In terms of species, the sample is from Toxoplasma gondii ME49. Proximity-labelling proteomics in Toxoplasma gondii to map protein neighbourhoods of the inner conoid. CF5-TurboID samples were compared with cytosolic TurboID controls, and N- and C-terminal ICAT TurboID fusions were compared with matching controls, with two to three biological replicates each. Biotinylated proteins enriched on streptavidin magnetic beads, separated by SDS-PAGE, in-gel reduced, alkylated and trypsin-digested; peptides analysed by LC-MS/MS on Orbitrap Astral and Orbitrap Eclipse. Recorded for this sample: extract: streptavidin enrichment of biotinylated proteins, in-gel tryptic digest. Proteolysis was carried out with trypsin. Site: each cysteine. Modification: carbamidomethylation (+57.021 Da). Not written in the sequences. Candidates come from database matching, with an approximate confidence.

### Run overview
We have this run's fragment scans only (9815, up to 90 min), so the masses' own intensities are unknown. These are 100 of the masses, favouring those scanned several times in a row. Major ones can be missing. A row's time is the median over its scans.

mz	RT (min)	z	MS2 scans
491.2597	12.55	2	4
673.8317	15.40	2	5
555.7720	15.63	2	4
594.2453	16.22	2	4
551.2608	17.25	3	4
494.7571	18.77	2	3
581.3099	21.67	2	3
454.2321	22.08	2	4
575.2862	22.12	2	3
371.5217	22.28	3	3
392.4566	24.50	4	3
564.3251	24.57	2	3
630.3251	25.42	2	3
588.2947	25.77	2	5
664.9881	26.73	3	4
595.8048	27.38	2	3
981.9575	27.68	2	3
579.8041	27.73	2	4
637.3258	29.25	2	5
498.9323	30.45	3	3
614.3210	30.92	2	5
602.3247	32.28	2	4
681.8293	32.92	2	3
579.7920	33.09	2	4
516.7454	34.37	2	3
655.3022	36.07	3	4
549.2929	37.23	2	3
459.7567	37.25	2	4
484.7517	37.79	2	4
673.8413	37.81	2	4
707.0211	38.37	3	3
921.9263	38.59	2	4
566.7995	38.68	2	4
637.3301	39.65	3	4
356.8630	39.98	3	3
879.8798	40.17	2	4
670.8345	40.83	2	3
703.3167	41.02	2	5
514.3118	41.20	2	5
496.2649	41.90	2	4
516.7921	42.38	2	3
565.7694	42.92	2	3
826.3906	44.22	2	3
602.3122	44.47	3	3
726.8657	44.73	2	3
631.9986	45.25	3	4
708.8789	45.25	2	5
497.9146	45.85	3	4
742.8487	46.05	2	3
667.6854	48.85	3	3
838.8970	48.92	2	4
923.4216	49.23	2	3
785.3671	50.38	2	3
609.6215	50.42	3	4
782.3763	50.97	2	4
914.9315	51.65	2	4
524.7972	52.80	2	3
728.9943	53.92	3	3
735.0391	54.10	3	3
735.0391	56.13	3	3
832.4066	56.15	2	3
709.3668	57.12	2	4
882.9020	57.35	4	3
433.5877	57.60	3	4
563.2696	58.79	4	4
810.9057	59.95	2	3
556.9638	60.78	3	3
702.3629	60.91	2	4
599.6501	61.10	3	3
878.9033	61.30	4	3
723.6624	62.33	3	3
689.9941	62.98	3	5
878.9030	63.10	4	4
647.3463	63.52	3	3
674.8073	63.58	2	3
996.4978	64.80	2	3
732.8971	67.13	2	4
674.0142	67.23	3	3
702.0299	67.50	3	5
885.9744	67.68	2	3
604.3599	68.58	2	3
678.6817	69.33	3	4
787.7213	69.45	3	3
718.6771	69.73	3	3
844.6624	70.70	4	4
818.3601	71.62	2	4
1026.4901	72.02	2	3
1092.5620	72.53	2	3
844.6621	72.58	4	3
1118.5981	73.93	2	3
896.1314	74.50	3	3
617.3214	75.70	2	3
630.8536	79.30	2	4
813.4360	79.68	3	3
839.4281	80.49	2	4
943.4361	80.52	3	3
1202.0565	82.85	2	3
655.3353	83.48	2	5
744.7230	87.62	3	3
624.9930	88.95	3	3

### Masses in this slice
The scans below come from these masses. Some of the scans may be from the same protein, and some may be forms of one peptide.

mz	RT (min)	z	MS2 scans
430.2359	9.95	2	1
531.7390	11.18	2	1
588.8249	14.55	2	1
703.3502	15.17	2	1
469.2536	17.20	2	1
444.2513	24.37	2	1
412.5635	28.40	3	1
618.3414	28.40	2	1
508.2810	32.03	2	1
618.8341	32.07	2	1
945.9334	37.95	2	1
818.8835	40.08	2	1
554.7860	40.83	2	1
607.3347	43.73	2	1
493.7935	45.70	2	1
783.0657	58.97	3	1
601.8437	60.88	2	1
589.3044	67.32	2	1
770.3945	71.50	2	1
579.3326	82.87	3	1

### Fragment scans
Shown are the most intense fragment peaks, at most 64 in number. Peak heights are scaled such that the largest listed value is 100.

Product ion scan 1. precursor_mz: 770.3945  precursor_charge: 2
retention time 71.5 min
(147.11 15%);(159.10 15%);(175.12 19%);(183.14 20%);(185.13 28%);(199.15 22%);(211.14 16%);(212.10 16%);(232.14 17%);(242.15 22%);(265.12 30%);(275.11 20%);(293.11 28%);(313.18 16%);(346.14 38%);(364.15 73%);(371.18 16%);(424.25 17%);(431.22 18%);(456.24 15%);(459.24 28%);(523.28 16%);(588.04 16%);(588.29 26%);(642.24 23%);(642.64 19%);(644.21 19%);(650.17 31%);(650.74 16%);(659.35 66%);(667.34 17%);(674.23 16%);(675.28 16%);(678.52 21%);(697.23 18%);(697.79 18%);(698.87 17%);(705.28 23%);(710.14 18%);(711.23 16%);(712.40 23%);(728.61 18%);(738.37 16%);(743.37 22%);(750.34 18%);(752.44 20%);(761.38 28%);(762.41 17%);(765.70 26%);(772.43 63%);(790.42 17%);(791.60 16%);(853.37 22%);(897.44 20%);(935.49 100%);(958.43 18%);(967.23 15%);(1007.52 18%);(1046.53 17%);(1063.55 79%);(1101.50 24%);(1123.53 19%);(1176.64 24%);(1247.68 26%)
Labelled peaks: y8 at 935.49 | y9 at 1063.55 | b3 at 364.15 | y6 at 659.35 | y7 at 772.43 | b3-H2O at 346.14 | a2 at 265.12 | b2 at 293.11 | precursor-H2O^2 at 761.38 | int AL at 185.13 | y11 at 1247.68 | y10 at 1176.64 | int LQ at 242.15 | y1 at 175.12 | y2 at 232.14 | y9-NH3 at 1046.53 | y9-H2O^2 at 523.28
First choice: EYALQYLAENIGR
Assignment confidence: 99%
Next best: none found
Source protein: Uncharacterized protein (TGME49_222050, S8GJL0)

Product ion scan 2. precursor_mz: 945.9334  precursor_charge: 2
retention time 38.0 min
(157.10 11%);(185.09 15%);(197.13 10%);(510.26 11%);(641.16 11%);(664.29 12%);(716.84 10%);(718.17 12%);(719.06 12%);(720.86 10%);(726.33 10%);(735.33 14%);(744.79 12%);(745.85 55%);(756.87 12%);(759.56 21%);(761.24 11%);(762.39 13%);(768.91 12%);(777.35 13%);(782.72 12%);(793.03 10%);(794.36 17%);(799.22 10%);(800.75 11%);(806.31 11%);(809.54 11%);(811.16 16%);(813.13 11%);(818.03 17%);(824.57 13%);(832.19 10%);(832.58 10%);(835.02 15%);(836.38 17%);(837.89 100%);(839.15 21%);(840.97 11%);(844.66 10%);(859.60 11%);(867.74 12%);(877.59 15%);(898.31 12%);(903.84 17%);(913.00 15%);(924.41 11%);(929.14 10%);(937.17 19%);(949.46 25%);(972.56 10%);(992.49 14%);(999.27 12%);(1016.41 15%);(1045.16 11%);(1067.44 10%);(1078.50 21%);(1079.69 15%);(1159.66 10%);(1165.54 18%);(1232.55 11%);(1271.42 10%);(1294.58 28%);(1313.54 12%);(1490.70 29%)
Labelled peaks: y16^2 at 837.89 | y14^2 at 745.85 | y14 at 1490.70 | y12 at 1294.58 | y9 at 949.46 | y10 at 1078.50 | y11 at 1165.54 | y8 at 836.38 | y7 at 735.33 | y6 at 664.29 | int PSPVE at 510.26 | b7 at 726.33
First choice: SEPSPVESELTAGESSER
Assignment confidence: 99%
Next best: none found
Source protein: Uncharacterized protein (TGME49_227980, S8GFR5)

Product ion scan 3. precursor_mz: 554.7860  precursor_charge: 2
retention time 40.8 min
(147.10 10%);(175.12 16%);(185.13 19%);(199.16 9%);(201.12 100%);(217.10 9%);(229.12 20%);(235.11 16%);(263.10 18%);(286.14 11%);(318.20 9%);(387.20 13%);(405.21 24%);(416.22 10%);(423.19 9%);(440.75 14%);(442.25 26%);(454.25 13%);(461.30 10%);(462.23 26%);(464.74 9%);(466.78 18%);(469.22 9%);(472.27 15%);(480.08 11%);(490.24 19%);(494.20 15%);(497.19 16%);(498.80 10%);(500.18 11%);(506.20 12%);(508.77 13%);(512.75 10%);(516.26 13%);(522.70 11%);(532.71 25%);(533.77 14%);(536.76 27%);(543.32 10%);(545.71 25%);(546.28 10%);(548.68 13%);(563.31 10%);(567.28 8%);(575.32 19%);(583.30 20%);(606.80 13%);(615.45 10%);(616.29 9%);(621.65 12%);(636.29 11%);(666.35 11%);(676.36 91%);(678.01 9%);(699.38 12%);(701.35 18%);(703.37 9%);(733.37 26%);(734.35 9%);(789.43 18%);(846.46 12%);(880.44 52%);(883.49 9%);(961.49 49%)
Labelled peaks: y6 at 676.36 | y9 at 961.49 | y4 at 462.23 | y5 at 575.32 | b2 at 263.10 | a2 at 235.11 | y1 at 175.12 | y8 at 846.46 | int N[+0.9840]GI at 286.14 | precursor-NH3^2 at 546.28
First choice: FN[+0.9840]GITLSAER
Assignment confidence: 99%
Next best: none found
Source protein: Ribosomal protein RPL28 (RPL28, S8F371)

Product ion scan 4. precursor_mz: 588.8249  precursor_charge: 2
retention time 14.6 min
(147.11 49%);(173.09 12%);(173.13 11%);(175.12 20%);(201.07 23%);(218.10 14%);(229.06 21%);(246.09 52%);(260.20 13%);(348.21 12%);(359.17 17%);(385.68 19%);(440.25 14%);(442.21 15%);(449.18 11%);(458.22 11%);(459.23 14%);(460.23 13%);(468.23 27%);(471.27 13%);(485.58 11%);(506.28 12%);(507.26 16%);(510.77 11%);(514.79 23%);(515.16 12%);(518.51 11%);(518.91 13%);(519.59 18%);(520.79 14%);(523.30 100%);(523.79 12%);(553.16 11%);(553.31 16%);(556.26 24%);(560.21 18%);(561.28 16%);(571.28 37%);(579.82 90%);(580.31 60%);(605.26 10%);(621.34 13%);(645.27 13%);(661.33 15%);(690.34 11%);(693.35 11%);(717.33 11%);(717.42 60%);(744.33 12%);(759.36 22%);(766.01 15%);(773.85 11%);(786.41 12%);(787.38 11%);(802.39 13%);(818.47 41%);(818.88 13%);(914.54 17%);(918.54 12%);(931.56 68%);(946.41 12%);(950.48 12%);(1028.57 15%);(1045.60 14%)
Labelled peaks: y9^2 at 523.30 | precursor-H2O^2 at 579.82 | y8 at 931.56 | y6 at 717.42 | precursor-NH3^2 at 580.31 | b2 at 246.09 | y1 at 147.11 | y7 at 818.47 | y9-NH3^2 at 514.79 | b2-NH3 at 229.06 | y8-NH3 at 914.54 | b3 at 359.17 | b9-NH3^2 at 507.26 | b4-H2O at 442.21 | y9-NH3 at 1028.57 | b8^2 at 459.23 | a2 at 218.10 | y9 at 1045.60 | y2 at 260.20 | b4 at 460.23
First choice: MNLTNKNTLK
Assignment confidence: 99%
Next best: none found
Source protein: Ribosomal protein RPL28 (RPL28, S8F371)

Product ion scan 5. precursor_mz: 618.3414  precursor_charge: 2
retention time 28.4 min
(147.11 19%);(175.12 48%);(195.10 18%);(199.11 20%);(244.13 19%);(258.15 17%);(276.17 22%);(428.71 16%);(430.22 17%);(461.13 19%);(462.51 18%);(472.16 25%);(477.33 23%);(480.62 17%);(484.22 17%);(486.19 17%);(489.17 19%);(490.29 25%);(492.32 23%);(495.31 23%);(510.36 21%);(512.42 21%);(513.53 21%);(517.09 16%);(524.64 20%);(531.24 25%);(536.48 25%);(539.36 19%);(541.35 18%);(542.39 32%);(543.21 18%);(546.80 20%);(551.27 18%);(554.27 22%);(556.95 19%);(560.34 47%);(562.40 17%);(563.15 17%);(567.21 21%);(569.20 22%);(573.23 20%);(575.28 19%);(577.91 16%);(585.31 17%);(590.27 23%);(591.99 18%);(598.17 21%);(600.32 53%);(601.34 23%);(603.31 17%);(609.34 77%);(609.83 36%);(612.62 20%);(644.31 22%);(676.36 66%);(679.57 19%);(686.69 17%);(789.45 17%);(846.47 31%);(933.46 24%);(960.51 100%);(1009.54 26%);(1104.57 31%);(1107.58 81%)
Relative to scan 3, the neutral mass is about 127.11 Da heavier. The peaks in common include that scan's y1, y6 and y8.
Labelled peaks: y9 at 960.51 | y10 at 1107.58 | precursor-H2O^2 at 609.34 | y6 at 676.36 | y1 at 175.12 | precursor-NH3^2 at 609.83 | y8 at 846.47 | b2 at 276.17 | y7 at 789.45
First choice: KFNGITLSAER
Assignment confidence: 99%
Next best: none found
Source protein: Ribosomal protein RPL28 (RPL28, S8F371)

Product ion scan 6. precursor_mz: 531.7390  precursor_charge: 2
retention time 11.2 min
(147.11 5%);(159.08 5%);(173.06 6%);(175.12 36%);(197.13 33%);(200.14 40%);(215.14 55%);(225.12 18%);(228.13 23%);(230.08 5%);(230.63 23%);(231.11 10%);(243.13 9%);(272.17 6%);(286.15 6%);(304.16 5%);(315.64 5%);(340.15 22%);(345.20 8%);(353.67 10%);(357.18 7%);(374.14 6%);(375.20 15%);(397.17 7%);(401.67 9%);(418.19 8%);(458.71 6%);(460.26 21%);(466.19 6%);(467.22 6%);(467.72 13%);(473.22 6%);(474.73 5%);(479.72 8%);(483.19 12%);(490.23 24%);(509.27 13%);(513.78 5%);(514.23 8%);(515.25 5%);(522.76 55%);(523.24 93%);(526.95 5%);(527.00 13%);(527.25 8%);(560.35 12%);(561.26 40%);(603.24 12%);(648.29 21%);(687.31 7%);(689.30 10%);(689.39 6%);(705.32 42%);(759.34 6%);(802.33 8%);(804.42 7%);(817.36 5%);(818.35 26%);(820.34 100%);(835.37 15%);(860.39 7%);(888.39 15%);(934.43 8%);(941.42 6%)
Labelled peaks: y8 at 820.34 | a2 at 215.14 | y7 at 705.32 | y5 at 561.26 | y1 at 175.12 | y4 at 490.23 | b3-H2O at 340.15 | y6 at 648.29 | b2-H2O at 225.12 | y3 at 375.20 | b2 at 243.13 | y8-H2O^2 at 401.67 | y8-H2O at 802.33 | b4-H2O at 397.17 | y7-H2O at 687.31 | int DG at 173.06 | y2-H2O at 286.15 | y6-H2O^2 at 315.64 | y2 at 304.16 | int SA at 159.08
First choice: EIDGSADAER
Assignment confidence: 99%
Next best: none found
Source protein: Uncharacterized protein (TGME49_222050, S8GJL0)

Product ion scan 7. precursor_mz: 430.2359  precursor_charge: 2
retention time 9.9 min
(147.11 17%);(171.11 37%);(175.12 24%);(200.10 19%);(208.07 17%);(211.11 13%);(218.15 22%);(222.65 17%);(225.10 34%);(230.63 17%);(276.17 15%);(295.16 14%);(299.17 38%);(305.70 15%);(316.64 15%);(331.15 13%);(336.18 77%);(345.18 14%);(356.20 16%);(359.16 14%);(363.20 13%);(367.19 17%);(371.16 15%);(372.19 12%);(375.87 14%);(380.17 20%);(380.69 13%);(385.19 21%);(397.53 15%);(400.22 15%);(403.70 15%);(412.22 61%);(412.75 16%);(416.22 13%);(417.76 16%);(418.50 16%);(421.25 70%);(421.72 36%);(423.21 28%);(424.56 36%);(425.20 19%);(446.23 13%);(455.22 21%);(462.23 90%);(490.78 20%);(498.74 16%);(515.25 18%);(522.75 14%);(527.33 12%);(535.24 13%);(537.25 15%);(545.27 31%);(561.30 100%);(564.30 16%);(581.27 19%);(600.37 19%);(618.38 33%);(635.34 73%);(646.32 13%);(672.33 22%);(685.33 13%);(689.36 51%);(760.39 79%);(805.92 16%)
Labelled peaks: y5 at 561.30 | y4 at 462.23 | y7 at 760.39 | y6-H2O^2 at 336.18 | y6 at 689.36 | b3 at 299.17 | b2 at 171.11 | precursor-NH3^2 at 421.72 | y1 at 175.12 | y6-NH3 at 672.33 | y2 at 276.17 | y6^2 at 345.18 | y7-NH3^2 at 372.19
First choice: VAQVGETR
Assignment confidence: 99%
Next best: none found
Source protein: Uncharacterized protein (TGME49_222050, S8GJL0)

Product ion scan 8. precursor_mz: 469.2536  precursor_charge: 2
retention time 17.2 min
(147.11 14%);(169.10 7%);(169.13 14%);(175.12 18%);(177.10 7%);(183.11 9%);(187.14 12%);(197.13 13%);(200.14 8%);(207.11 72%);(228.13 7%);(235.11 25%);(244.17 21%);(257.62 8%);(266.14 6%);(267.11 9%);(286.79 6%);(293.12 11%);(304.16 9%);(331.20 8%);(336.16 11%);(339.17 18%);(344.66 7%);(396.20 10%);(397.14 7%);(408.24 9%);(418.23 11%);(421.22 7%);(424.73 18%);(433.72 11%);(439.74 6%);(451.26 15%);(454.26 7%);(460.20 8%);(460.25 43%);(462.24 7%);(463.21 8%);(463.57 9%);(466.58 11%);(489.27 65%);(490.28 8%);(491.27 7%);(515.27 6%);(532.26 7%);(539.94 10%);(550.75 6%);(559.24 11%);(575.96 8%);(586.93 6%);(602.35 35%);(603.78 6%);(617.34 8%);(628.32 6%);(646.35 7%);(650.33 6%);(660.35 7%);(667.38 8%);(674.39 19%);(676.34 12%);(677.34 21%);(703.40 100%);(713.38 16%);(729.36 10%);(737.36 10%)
Labelled peaks: y7 at 703.40 | a2 at 207.11 | y5 at 489.27 | precursor-H2O^2 at 460.25 | y6 at 602.35 | b2 at 235.11 | y2 at 244.17 | y8-H2O^2 at 424.73 | y1 at 147.11 | b3 at 336.16 | y4 at 418.23 | y3 at 331.20
First choice: AYTIASSPK
Assignment confidence: 99%
Next best: none found
Source protein: NADPH--hemoprotein reductase (TGME49_219630, S8G8K4)

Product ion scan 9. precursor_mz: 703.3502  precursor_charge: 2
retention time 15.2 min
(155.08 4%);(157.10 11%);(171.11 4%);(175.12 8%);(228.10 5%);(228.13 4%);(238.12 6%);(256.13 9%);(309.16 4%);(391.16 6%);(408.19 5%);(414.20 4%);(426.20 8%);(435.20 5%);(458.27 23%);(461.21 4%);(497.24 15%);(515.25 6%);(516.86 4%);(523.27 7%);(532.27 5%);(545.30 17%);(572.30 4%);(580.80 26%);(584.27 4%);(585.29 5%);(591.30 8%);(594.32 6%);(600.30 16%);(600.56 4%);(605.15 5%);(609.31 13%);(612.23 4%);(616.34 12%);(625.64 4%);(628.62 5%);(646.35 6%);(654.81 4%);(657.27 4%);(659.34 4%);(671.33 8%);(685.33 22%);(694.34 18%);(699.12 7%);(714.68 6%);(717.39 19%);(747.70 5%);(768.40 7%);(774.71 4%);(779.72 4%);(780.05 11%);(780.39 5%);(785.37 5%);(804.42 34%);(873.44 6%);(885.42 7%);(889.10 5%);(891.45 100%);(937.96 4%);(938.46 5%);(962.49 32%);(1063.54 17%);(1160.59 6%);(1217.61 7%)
Labelled peaks: y9 at 891.45 | y8 at 804.42 | y10 at 962.49 | y12^2 at 580.80 | y4 at 458.27 | y7 at 717.39 | precursor-H2O^2 at 694.34 | y11 at 1063.54 | y5 at 545.30 | y13-H2O^2 at 600.30 | b6-H2O at 497.24 | y13^2 at 609.31 | y6 at 616.34 | int TGP at 256.13 | b5-H2O at 426.20 | y1 at 175.12 | y11-H2O^2 at 523.27 | y13 at 1217.61 | int TGP-H2O at 238.12 | y12 at 1160.59 | y9-H2O at 873.44 | b6 at 515.25 | b3-H2O at 228.10 | y11^2 at 532.27 | int GP at 155.08 | b7-H2O at 584.27
First choice: STGPTASSTASPSVR
Assignment confidence: 99%
Next best: none found
Source protein: Uncharacterized protein (TGME49_222050, S8GJL0)

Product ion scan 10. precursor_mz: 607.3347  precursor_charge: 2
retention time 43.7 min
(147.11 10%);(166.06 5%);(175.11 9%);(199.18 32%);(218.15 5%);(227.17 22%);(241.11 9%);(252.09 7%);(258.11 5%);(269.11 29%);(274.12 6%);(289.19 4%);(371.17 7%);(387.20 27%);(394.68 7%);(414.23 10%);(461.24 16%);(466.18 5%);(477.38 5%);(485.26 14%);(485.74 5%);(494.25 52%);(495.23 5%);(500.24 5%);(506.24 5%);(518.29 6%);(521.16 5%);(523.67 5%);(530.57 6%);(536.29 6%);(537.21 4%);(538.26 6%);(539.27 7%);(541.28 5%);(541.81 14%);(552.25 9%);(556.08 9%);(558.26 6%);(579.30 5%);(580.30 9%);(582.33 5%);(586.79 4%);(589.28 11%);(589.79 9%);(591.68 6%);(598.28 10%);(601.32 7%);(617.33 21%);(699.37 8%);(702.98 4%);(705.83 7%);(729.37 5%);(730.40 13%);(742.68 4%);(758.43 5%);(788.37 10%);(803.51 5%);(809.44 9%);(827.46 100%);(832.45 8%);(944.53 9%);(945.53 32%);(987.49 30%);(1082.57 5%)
Labelled peaks: y9 at 827.46 | y10^2 at 494.25 | y10 at 987.49 | b3 at 387.20 | y7 at 617.33 | y5 at 461.24 | y8 at 730.40 | y1 at 147.11 | y9^2 at 414.23 | y9-H2O at 809.44 | int LC at 274.12 | y10-NH3^2 at 485.74 | int DAA at 258.11 | y11-H2O at 1082.57 | y2 at 218.15 | y3 at 289.19
First choice: LLCPLGVGDAAK
Assignment confidence: 99%
Next best: none found
Source protein: NADPH--hemoprotein reductase (TGME49_219630, S8G8K4)

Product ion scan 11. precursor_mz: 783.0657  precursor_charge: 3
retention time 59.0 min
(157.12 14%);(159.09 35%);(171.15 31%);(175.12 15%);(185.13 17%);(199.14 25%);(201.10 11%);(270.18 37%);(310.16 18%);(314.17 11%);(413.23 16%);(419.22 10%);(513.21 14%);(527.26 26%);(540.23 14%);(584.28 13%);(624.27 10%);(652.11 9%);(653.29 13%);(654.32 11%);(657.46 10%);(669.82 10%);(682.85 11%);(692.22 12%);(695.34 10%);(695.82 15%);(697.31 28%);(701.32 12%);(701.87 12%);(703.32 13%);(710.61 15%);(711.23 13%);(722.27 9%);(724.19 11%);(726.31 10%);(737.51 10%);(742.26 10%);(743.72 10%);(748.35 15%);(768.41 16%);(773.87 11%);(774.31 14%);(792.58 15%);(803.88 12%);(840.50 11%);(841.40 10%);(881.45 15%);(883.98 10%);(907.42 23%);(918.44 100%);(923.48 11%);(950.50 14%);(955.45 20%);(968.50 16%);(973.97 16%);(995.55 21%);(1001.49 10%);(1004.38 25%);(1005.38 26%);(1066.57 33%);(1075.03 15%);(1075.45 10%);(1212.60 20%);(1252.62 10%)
Labelled peaks: y17^2 at 918.44 | b3 at 270.18 | W immonium at 159.09 | y10 at 1066.57 | y4 at 527.26 | y9 at 995.55 | y7 at 768.41 | y18-H2O^2 at 973.97 | y1 at 175.12 | y20^2 at 1075.03 | int ALE at 314.17
First choice: VVALEPQDGDAWANLAAVHSQR
Assignment confidence: 90%
Next best: none found
Source protein: Tetratricopeptide repeat-containing protein (TGME49_289190, S8G865)

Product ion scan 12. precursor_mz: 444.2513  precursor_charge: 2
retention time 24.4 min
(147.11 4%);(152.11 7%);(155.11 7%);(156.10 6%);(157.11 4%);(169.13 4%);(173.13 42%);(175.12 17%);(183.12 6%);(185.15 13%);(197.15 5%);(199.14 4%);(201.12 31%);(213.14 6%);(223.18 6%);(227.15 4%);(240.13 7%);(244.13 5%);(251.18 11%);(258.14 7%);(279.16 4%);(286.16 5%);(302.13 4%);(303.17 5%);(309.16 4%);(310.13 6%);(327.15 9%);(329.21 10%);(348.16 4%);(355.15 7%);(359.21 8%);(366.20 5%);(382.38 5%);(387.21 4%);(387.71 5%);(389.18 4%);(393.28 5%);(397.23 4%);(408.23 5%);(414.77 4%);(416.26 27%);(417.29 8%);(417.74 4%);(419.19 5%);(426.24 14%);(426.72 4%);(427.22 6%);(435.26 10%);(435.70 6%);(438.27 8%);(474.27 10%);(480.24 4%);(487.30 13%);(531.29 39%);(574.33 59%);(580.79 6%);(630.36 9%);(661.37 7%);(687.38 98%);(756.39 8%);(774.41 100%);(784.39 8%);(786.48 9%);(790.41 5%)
Labelled peaks: y7 at 774.41 | y6 at 687.38 | a2 at 173.13 | y4 at 531.29 | b2 at 201.12 | y3 at 416.26 | y1 at 175.12 | y5 at 630.36 | y7-H2O at 756.39 | b3-H2O at 240.13 | b3 at 258.14 | y7^2 at 387.71 | int SGV at 244.13 | y1-H2O at 157.11
First choice: LSGVDLQR
Assignment confidence: 99%
Next best: none found
Source protein: Uncharacterized protein (TGME49_222050, S8GJL0)

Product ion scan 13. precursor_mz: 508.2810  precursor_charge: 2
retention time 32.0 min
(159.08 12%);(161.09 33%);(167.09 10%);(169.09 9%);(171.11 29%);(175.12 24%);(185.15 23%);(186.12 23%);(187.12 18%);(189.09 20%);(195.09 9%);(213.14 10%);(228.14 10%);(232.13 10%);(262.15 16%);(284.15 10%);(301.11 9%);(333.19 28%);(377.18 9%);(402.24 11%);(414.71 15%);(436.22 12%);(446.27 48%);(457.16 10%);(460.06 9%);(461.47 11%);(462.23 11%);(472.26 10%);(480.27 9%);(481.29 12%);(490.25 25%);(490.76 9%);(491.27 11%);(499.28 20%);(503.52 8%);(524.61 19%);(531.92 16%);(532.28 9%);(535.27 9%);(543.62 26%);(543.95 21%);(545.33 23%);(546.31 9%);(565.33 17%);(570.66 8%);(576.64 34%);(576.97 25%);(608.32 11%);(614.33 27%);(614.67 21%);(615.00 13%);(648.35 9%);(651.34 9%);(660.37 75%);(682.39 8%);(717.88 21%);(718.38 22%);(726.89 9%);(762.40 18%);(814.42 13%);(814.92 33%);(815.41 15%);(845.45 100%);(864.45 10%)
Labelled peaks: y8 at 845.45 | y6 at 660.37 | y4 at 446.27 | y3 at 333.19 | precursor-H2O^2 at 499.28 | y2 at 262.15 | y8-NH3^2 at 414.71 | int GQD at 301.11
First choice: GLGQDVLASR
Assignment confidence: 99%
Next best: none found
Source protein: Uncharacterized protein (TGME49_222050, S8GJL0)

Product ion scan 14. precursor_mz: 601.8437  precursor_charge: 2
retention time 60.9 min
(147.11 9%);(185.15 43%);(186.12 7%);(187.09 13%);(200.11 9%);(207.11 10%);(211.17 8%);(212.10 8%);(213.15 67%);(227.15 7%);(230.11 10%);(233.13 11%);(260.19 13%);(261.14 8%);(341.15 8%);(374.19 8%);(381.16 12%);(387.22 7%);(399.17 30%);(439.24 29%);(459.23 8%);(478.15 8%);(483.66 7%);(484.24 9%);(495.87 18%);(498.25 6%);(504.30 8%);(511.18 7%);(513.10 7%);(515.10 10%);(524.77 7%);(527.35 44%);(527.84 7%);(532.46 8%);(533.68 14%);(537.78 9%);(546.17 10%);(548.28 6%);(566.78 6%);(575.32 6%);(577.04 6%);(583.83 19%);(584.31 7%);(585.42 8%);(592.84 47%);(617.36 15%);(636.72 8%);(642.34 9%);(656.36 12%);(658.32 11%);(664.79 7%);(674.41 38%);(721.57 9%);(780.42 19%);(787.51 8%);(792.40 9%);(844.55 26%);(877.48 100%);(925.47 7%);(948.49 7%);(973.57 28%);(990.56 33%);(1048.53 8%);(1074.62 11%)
Labelled peaks: precursor-H2O^2 at 592.84 | y5 at 527.35 | y6 at 674.41 | y9 at 973.57 | b6-H2O at 658.32 | y10 at 1074.62 | b2 at 230.11 | y1 at 147.11 | b2-H2O at 212.10 | b3-H2O at 341.15 | y7 at 787.51 | b9-H2O at 925.47
First choice: QTEGLFPGILK
Assignment confidence: 99%
Next best: none found
Source protein: Uncharacterized protein (TGME49_222050, S8GJL0)

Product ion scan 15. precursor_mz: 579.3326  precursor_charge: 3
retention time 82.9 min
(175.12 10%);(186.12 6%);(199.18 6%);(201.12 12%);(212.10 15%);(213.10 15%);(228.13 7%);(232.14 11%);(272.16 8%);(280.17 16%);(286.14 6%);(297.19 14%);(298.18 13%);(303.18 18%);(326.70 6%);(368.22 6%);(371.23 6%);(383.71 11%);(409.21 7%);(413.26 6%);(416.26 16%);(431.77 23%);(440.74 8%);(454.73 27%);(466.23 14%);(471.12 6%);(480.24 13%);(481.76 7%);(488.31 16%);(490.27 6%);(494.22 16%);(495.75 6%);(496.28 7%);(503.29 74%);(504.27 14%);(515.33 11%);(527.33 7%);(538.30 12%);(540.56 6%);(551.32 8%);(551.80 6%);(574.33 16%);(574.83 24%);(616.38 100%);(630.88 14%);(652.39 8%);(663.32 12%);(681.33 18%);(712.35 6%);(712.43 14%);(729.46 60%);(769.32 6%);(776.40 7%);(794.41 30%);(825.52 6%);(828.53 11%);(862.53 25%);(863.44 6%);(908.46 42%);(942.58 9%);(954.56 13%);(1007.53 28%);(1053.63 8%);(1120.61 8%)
Labelled peaks: y6 at 616.38 | y5 at 503.29 | y7 at 729.46 | b10 at 908.46 | b9 at 794.41 | b11 at 1007.53 | b10^2 at 454.73 | b8 at 681.33 | y3 at 303.18 | y4 at 416.26 | b11^2 at 504.27 | y7-NH3 at 712.43 | b8-H2O at 663.32 | int LS at 201.12 | y2 at 232.14 | y8 at 828.53 | y1 at 175.12 | y9 at 942.58 | b12 at 1120.61 | int LSA at 272.16 | b9-H2O at 776.40 | int LN at 228.13 | b12-H2O^2 at 551.80 | b11-NH3^2 at 495.75
First choice: GGGHTLSALNVLLSLAGR
Assignment confidence: 99%
Next best: none found
Source protein: Uncharacterized protein (TGME49_222050, S8GJL0)

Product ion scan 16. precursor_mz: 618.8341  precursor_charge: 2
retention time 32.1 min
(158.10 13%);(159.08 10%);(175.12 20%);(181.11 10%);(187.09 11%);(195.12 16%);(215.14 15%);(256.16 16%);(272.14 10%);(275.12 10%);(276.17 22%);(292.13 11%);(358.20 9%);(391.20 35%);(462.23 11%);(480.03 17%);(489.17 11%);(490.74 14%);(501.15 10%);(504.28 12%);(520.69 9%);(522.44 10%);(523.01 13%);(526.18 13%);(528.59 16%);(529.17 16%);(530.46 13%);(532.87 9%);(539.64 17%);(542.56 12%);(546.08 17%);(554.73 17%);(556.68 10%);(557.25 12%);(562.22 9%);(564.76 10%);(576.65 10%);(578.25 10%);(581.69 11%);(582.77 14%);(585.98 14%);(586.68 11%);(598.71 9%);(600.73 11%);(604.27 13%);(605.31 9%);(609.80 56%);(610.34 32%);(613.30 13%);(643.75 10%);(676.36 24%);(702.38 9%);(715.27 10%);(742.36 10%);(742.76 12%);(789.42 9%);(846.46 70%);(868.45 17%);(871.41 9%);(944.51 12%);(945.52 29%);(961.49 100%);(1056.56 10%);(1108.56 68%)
Against scan 5, the neutral mass is about 0.99 Da heavier. Shared peaks include that scan's y1, y6 and y8. Moved by the same mass: that scan's y9 to 961.49, y10 to 1108.56.
Labelled peaks: y9 at 961.49 | y8 at 846.46 | y10 at 1108.56 | b3 at 391.20 | y6 at 676.36 | y1 at 175.12 | y4 at 462.23
First choice: KFN[+0.9840]GITLSAER
Assignment confidence: 99%
Next best: none found
Source protein: Ribosomal protein RPL28 (RPL28, S8F371)

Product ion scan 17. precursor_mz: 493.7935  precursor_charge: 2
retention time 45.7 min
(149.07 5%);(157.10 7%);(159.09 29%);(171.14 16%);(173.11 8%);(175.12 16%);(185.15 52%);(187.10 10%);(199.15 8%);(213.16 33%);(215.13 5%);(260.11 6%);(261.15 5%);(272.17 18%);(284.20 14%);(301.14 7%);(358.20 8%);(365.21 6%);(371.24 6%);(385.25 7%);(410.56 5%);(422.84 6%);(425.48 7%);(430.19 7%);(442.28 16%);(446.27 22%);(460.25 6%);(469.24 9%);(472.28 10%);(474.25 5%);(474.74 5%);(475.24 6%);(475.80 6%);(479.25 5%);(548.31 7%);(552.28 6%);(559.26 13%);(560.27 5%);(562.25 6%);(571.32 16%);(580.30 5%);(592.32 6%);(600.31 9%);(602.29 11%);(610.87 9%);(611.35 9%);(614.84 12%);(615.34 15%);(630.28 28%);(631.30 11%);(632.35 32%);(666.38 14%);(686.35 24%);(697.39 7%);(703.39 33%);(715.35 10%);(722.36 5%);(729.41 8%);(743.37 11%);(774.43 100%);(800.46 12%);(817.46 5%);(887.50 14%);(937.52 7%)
Labelled peaks: y7 at 774.43 | b2 at 213.16 | y6 at 703.39 | y5 at 632.35 | W immonium at 159.09 | y4 at 446.27 | y1 at 175.12 | y8 at 887.50 | b3 at 284.20 | y3-H2O at 371.24 | y4-NH3^2 at 215.13
First choice: VLAAWGTLR
Assignment confidence: 99%
Next best: none found
Source protein: Uncharacterized protein (TGME49_222050, S8GJL0)

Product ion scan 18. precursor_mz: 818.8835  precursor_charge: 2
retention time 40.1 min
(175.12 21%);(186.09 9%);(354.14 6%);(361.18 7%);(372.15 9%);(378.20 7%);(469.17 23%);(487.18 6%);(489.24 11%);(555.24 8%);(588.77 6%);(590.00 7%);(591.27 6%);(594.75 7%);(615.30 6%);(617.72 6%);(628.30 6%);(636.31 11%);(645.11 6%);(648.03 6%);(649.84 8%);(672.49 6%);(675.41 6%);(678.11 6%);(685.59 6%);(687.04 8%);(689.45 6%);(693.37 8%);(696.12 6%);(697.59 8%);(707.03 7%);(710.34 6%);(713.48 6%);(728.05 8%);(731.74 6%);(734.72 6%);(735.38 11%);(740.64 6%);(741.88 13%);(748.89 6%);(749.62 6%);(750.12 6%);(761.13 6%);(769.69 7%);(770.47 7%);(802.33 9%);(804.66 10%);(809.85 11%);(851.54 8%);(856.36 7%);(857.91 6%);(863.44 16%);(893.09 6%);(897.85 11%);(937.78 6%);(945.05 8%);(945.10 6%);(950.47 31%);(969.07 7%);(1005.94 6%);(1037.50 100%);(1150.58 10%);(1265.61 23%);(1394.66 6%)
Labelled peaks: y10 at 1037.50 | y9 at 950.47 | b6-H2O at 469.17 | y12 at 1265.61 | y1 at 175.12 | y8 at 863.44 | y5 at 636.31 | y4 at 489.24 | y6 at 735.38 | y11 at 1150.58 | b3 at 186.09 | b5 at 372.15 | y3 at 361.18 | y13 at 1394.66 | b5-H2O at 354.14 | b6 at 487.18
First choice: GGAGEDISSGAVFQADR
Assignment confidence: 99%
Next best: none found
Source protein: Uncharacterized protein (TGME49_222050, S8GJL0)

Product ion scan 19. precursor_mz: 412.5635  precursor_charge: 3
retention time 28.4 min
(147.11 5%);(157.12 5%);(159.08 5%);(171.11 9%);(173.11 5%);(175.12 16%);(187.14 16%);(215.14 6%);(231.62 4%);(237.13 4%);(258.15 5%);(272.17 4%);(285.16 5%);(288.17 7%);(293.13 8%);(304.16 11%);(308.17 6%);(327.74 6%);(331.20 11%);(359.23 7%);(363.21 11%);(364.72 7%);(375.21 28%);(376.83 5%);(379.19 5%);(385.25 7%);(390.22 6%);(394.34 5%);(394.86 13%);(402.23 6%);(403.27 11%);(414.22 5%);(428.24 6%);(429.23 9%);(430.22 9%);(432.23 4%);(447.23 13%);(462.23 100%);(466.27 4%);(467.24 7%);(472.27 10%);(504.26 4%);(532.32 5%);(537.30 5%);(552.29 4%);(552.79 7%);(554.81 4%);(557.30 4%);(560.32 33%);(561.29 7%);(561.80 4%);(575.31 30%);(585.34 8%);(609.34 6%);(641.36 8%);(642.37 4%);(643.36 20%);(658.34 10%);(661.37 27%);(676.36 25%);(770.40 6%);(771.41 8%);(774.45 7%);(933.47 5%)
Against scan 16, this peptide measures about 0.98 Da lighter. Recurring here: that scan's y1, y4 and y6.
Labelled peaks: y4 at 462.23 | b5 at 560.32 | y5 at 575.31 | b6 at 661.37 | y6 at 676.36 | b6-H2O at 643.36 | y1 at 175.12 | y2 at 304.16 | int GI at 171.11 | b7 at 774.45 | int IT at 215.14 | a5 at 532.32 | y4^2 at 231.62 | int FNGI at 432.23 | y5-H2O at 557.30
First choice: KFNGITLSAER
Assignment confidence: 99%
Next best: none found
Source protein: Ribosomal protein RPL28 (RPL28, S8F371)

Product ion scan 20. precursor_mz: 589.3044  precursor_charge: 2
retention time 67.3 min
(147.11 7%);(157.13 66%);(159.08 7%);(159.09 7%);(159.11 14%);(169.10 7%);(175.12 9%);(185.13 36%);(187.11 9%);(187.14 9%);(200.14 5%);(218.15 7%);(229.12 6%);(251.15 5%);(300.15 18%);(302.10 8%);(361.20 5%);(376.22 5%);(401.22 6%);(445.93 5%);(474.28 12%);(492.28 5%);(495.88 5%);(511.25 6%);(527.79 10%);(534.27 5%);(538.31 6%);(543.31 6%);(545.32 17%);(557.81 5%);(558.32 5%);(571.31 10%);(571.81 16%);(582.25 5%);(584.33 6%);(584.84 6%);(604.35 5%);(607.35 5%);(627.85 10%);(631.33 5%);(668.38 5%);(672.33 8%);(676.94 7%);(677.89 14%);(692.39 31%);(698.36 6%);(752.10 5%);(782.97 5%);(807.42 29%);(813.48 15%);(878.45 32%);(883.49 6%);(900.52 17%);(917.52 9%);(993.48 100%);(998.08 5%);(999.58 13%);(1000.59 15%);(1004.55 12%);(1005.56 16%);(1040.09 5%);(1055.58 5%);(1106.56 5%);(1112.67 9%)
Labelled peaks: y8 at 993.48 | a2 at 157.13 | b2 at 185.13 | y7 at 878.45 | y5 at 692.39 | y6 at 807.42 | b3 at 300.15 | y4 at 545.32 | y3 at 474.28 | y1 at 175.12 | int DAD at 302.10 | W immonium at 159.09 | int LD at 229.12 | y2 at 361.20 | y9 at 1106.56
First choice: ALDADFALWR
Assignment confidence: 99%
Next best: none found
Source protein: NADPH--hemoprotein reductase (TGME49_219630, S8G8K4)

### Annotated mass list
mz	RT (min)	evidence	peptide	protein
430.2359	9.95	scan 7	VAQVGETR	Uncharacterized protein (S8GJL0)
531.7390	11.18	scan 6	EIDGSADAER	Uncharacterized protein (S8GJL0)
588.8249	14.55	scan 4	MNLTNKNTLK	RPL28
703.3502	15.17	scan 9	STGPTASSTASPSVR	Uncharacterized protein (S8GJL0)
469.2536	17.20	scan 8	AYTIASSPK	NADPH--hemoprotein reductase (S8G8K4)
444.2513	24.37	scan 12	LSGVDLQR	Uncharacterized protein (S8GJL0)
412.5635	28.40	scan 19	KFNGITLSAER	RPL28
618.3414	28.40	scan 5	KFNGITLSAER	RPL28
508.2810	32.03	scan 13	GLGQDVLASR	Uncharacterized protein (S8GJL0)
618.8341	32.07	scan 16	KFN[+0.9840]GITLSAER	RPL28
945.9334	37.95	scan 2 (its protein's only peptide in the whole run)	SEPSPVESELTAGESSER	Uncharacterized protein (S8GFR5) (rests on one peptide)
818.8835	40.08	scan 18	GGAGEDISSGAVFQADR	Uncharacterized protein (S8GJL0)
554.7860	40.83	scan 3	FN[+0.9840]GITLSAER	RPL28
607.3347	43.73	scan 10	LLCPLGVGDAAK	NADPH--hemoprotein reductase (S8G8K4)
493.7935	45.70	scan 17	VLAAWGTLR	Uncharacterized protein (S8GJL0)
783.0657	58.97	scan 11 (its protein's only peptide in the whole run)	VVALEPQDGDAWANLAAVHSQR	Tetratricopeptide repeat-containing protein (S8G865) (rests on one peptide)
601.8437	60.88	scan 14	QTEGLFPGILK	Uncharacterized protein (S8GJL0)
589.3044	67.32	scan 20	ALDADFALWR	NADPH--hemoprotein reductase (S8G8K4)
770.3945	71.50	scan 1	EYALQYLAENIGR	Uncharacterized protein (S8GJL0)
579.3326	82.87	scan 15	GGGHTLSALNVLLSLAGR	Uncharacterized protein (S8GJL0)

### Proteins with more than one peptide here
- Scans 1, 6, 7, 9, 12, 13, 14, 15, 17 and 18: 10 peptides of Uncharacterized protein (TGME49_222050, S8GJL0). These scans cover residues 266-291, 800-818, 923-940, 1118-1152, 1392-1399 and 1410-1422 of its 1477 residues.
- Scans 3, 4, 5, 16 and 19: 3 peptides of Ribosomal protein RPL28 (RPL28, S8F371). These scans cover residues 20-40 of its 129 residues.
- Scans 8, 10 and 20: 3 peptides of NADPH--hemoprotein reductase (TGME49_219630, S8G8K4). These scans cover residues 221-242 and 684-692 of its 949 residues.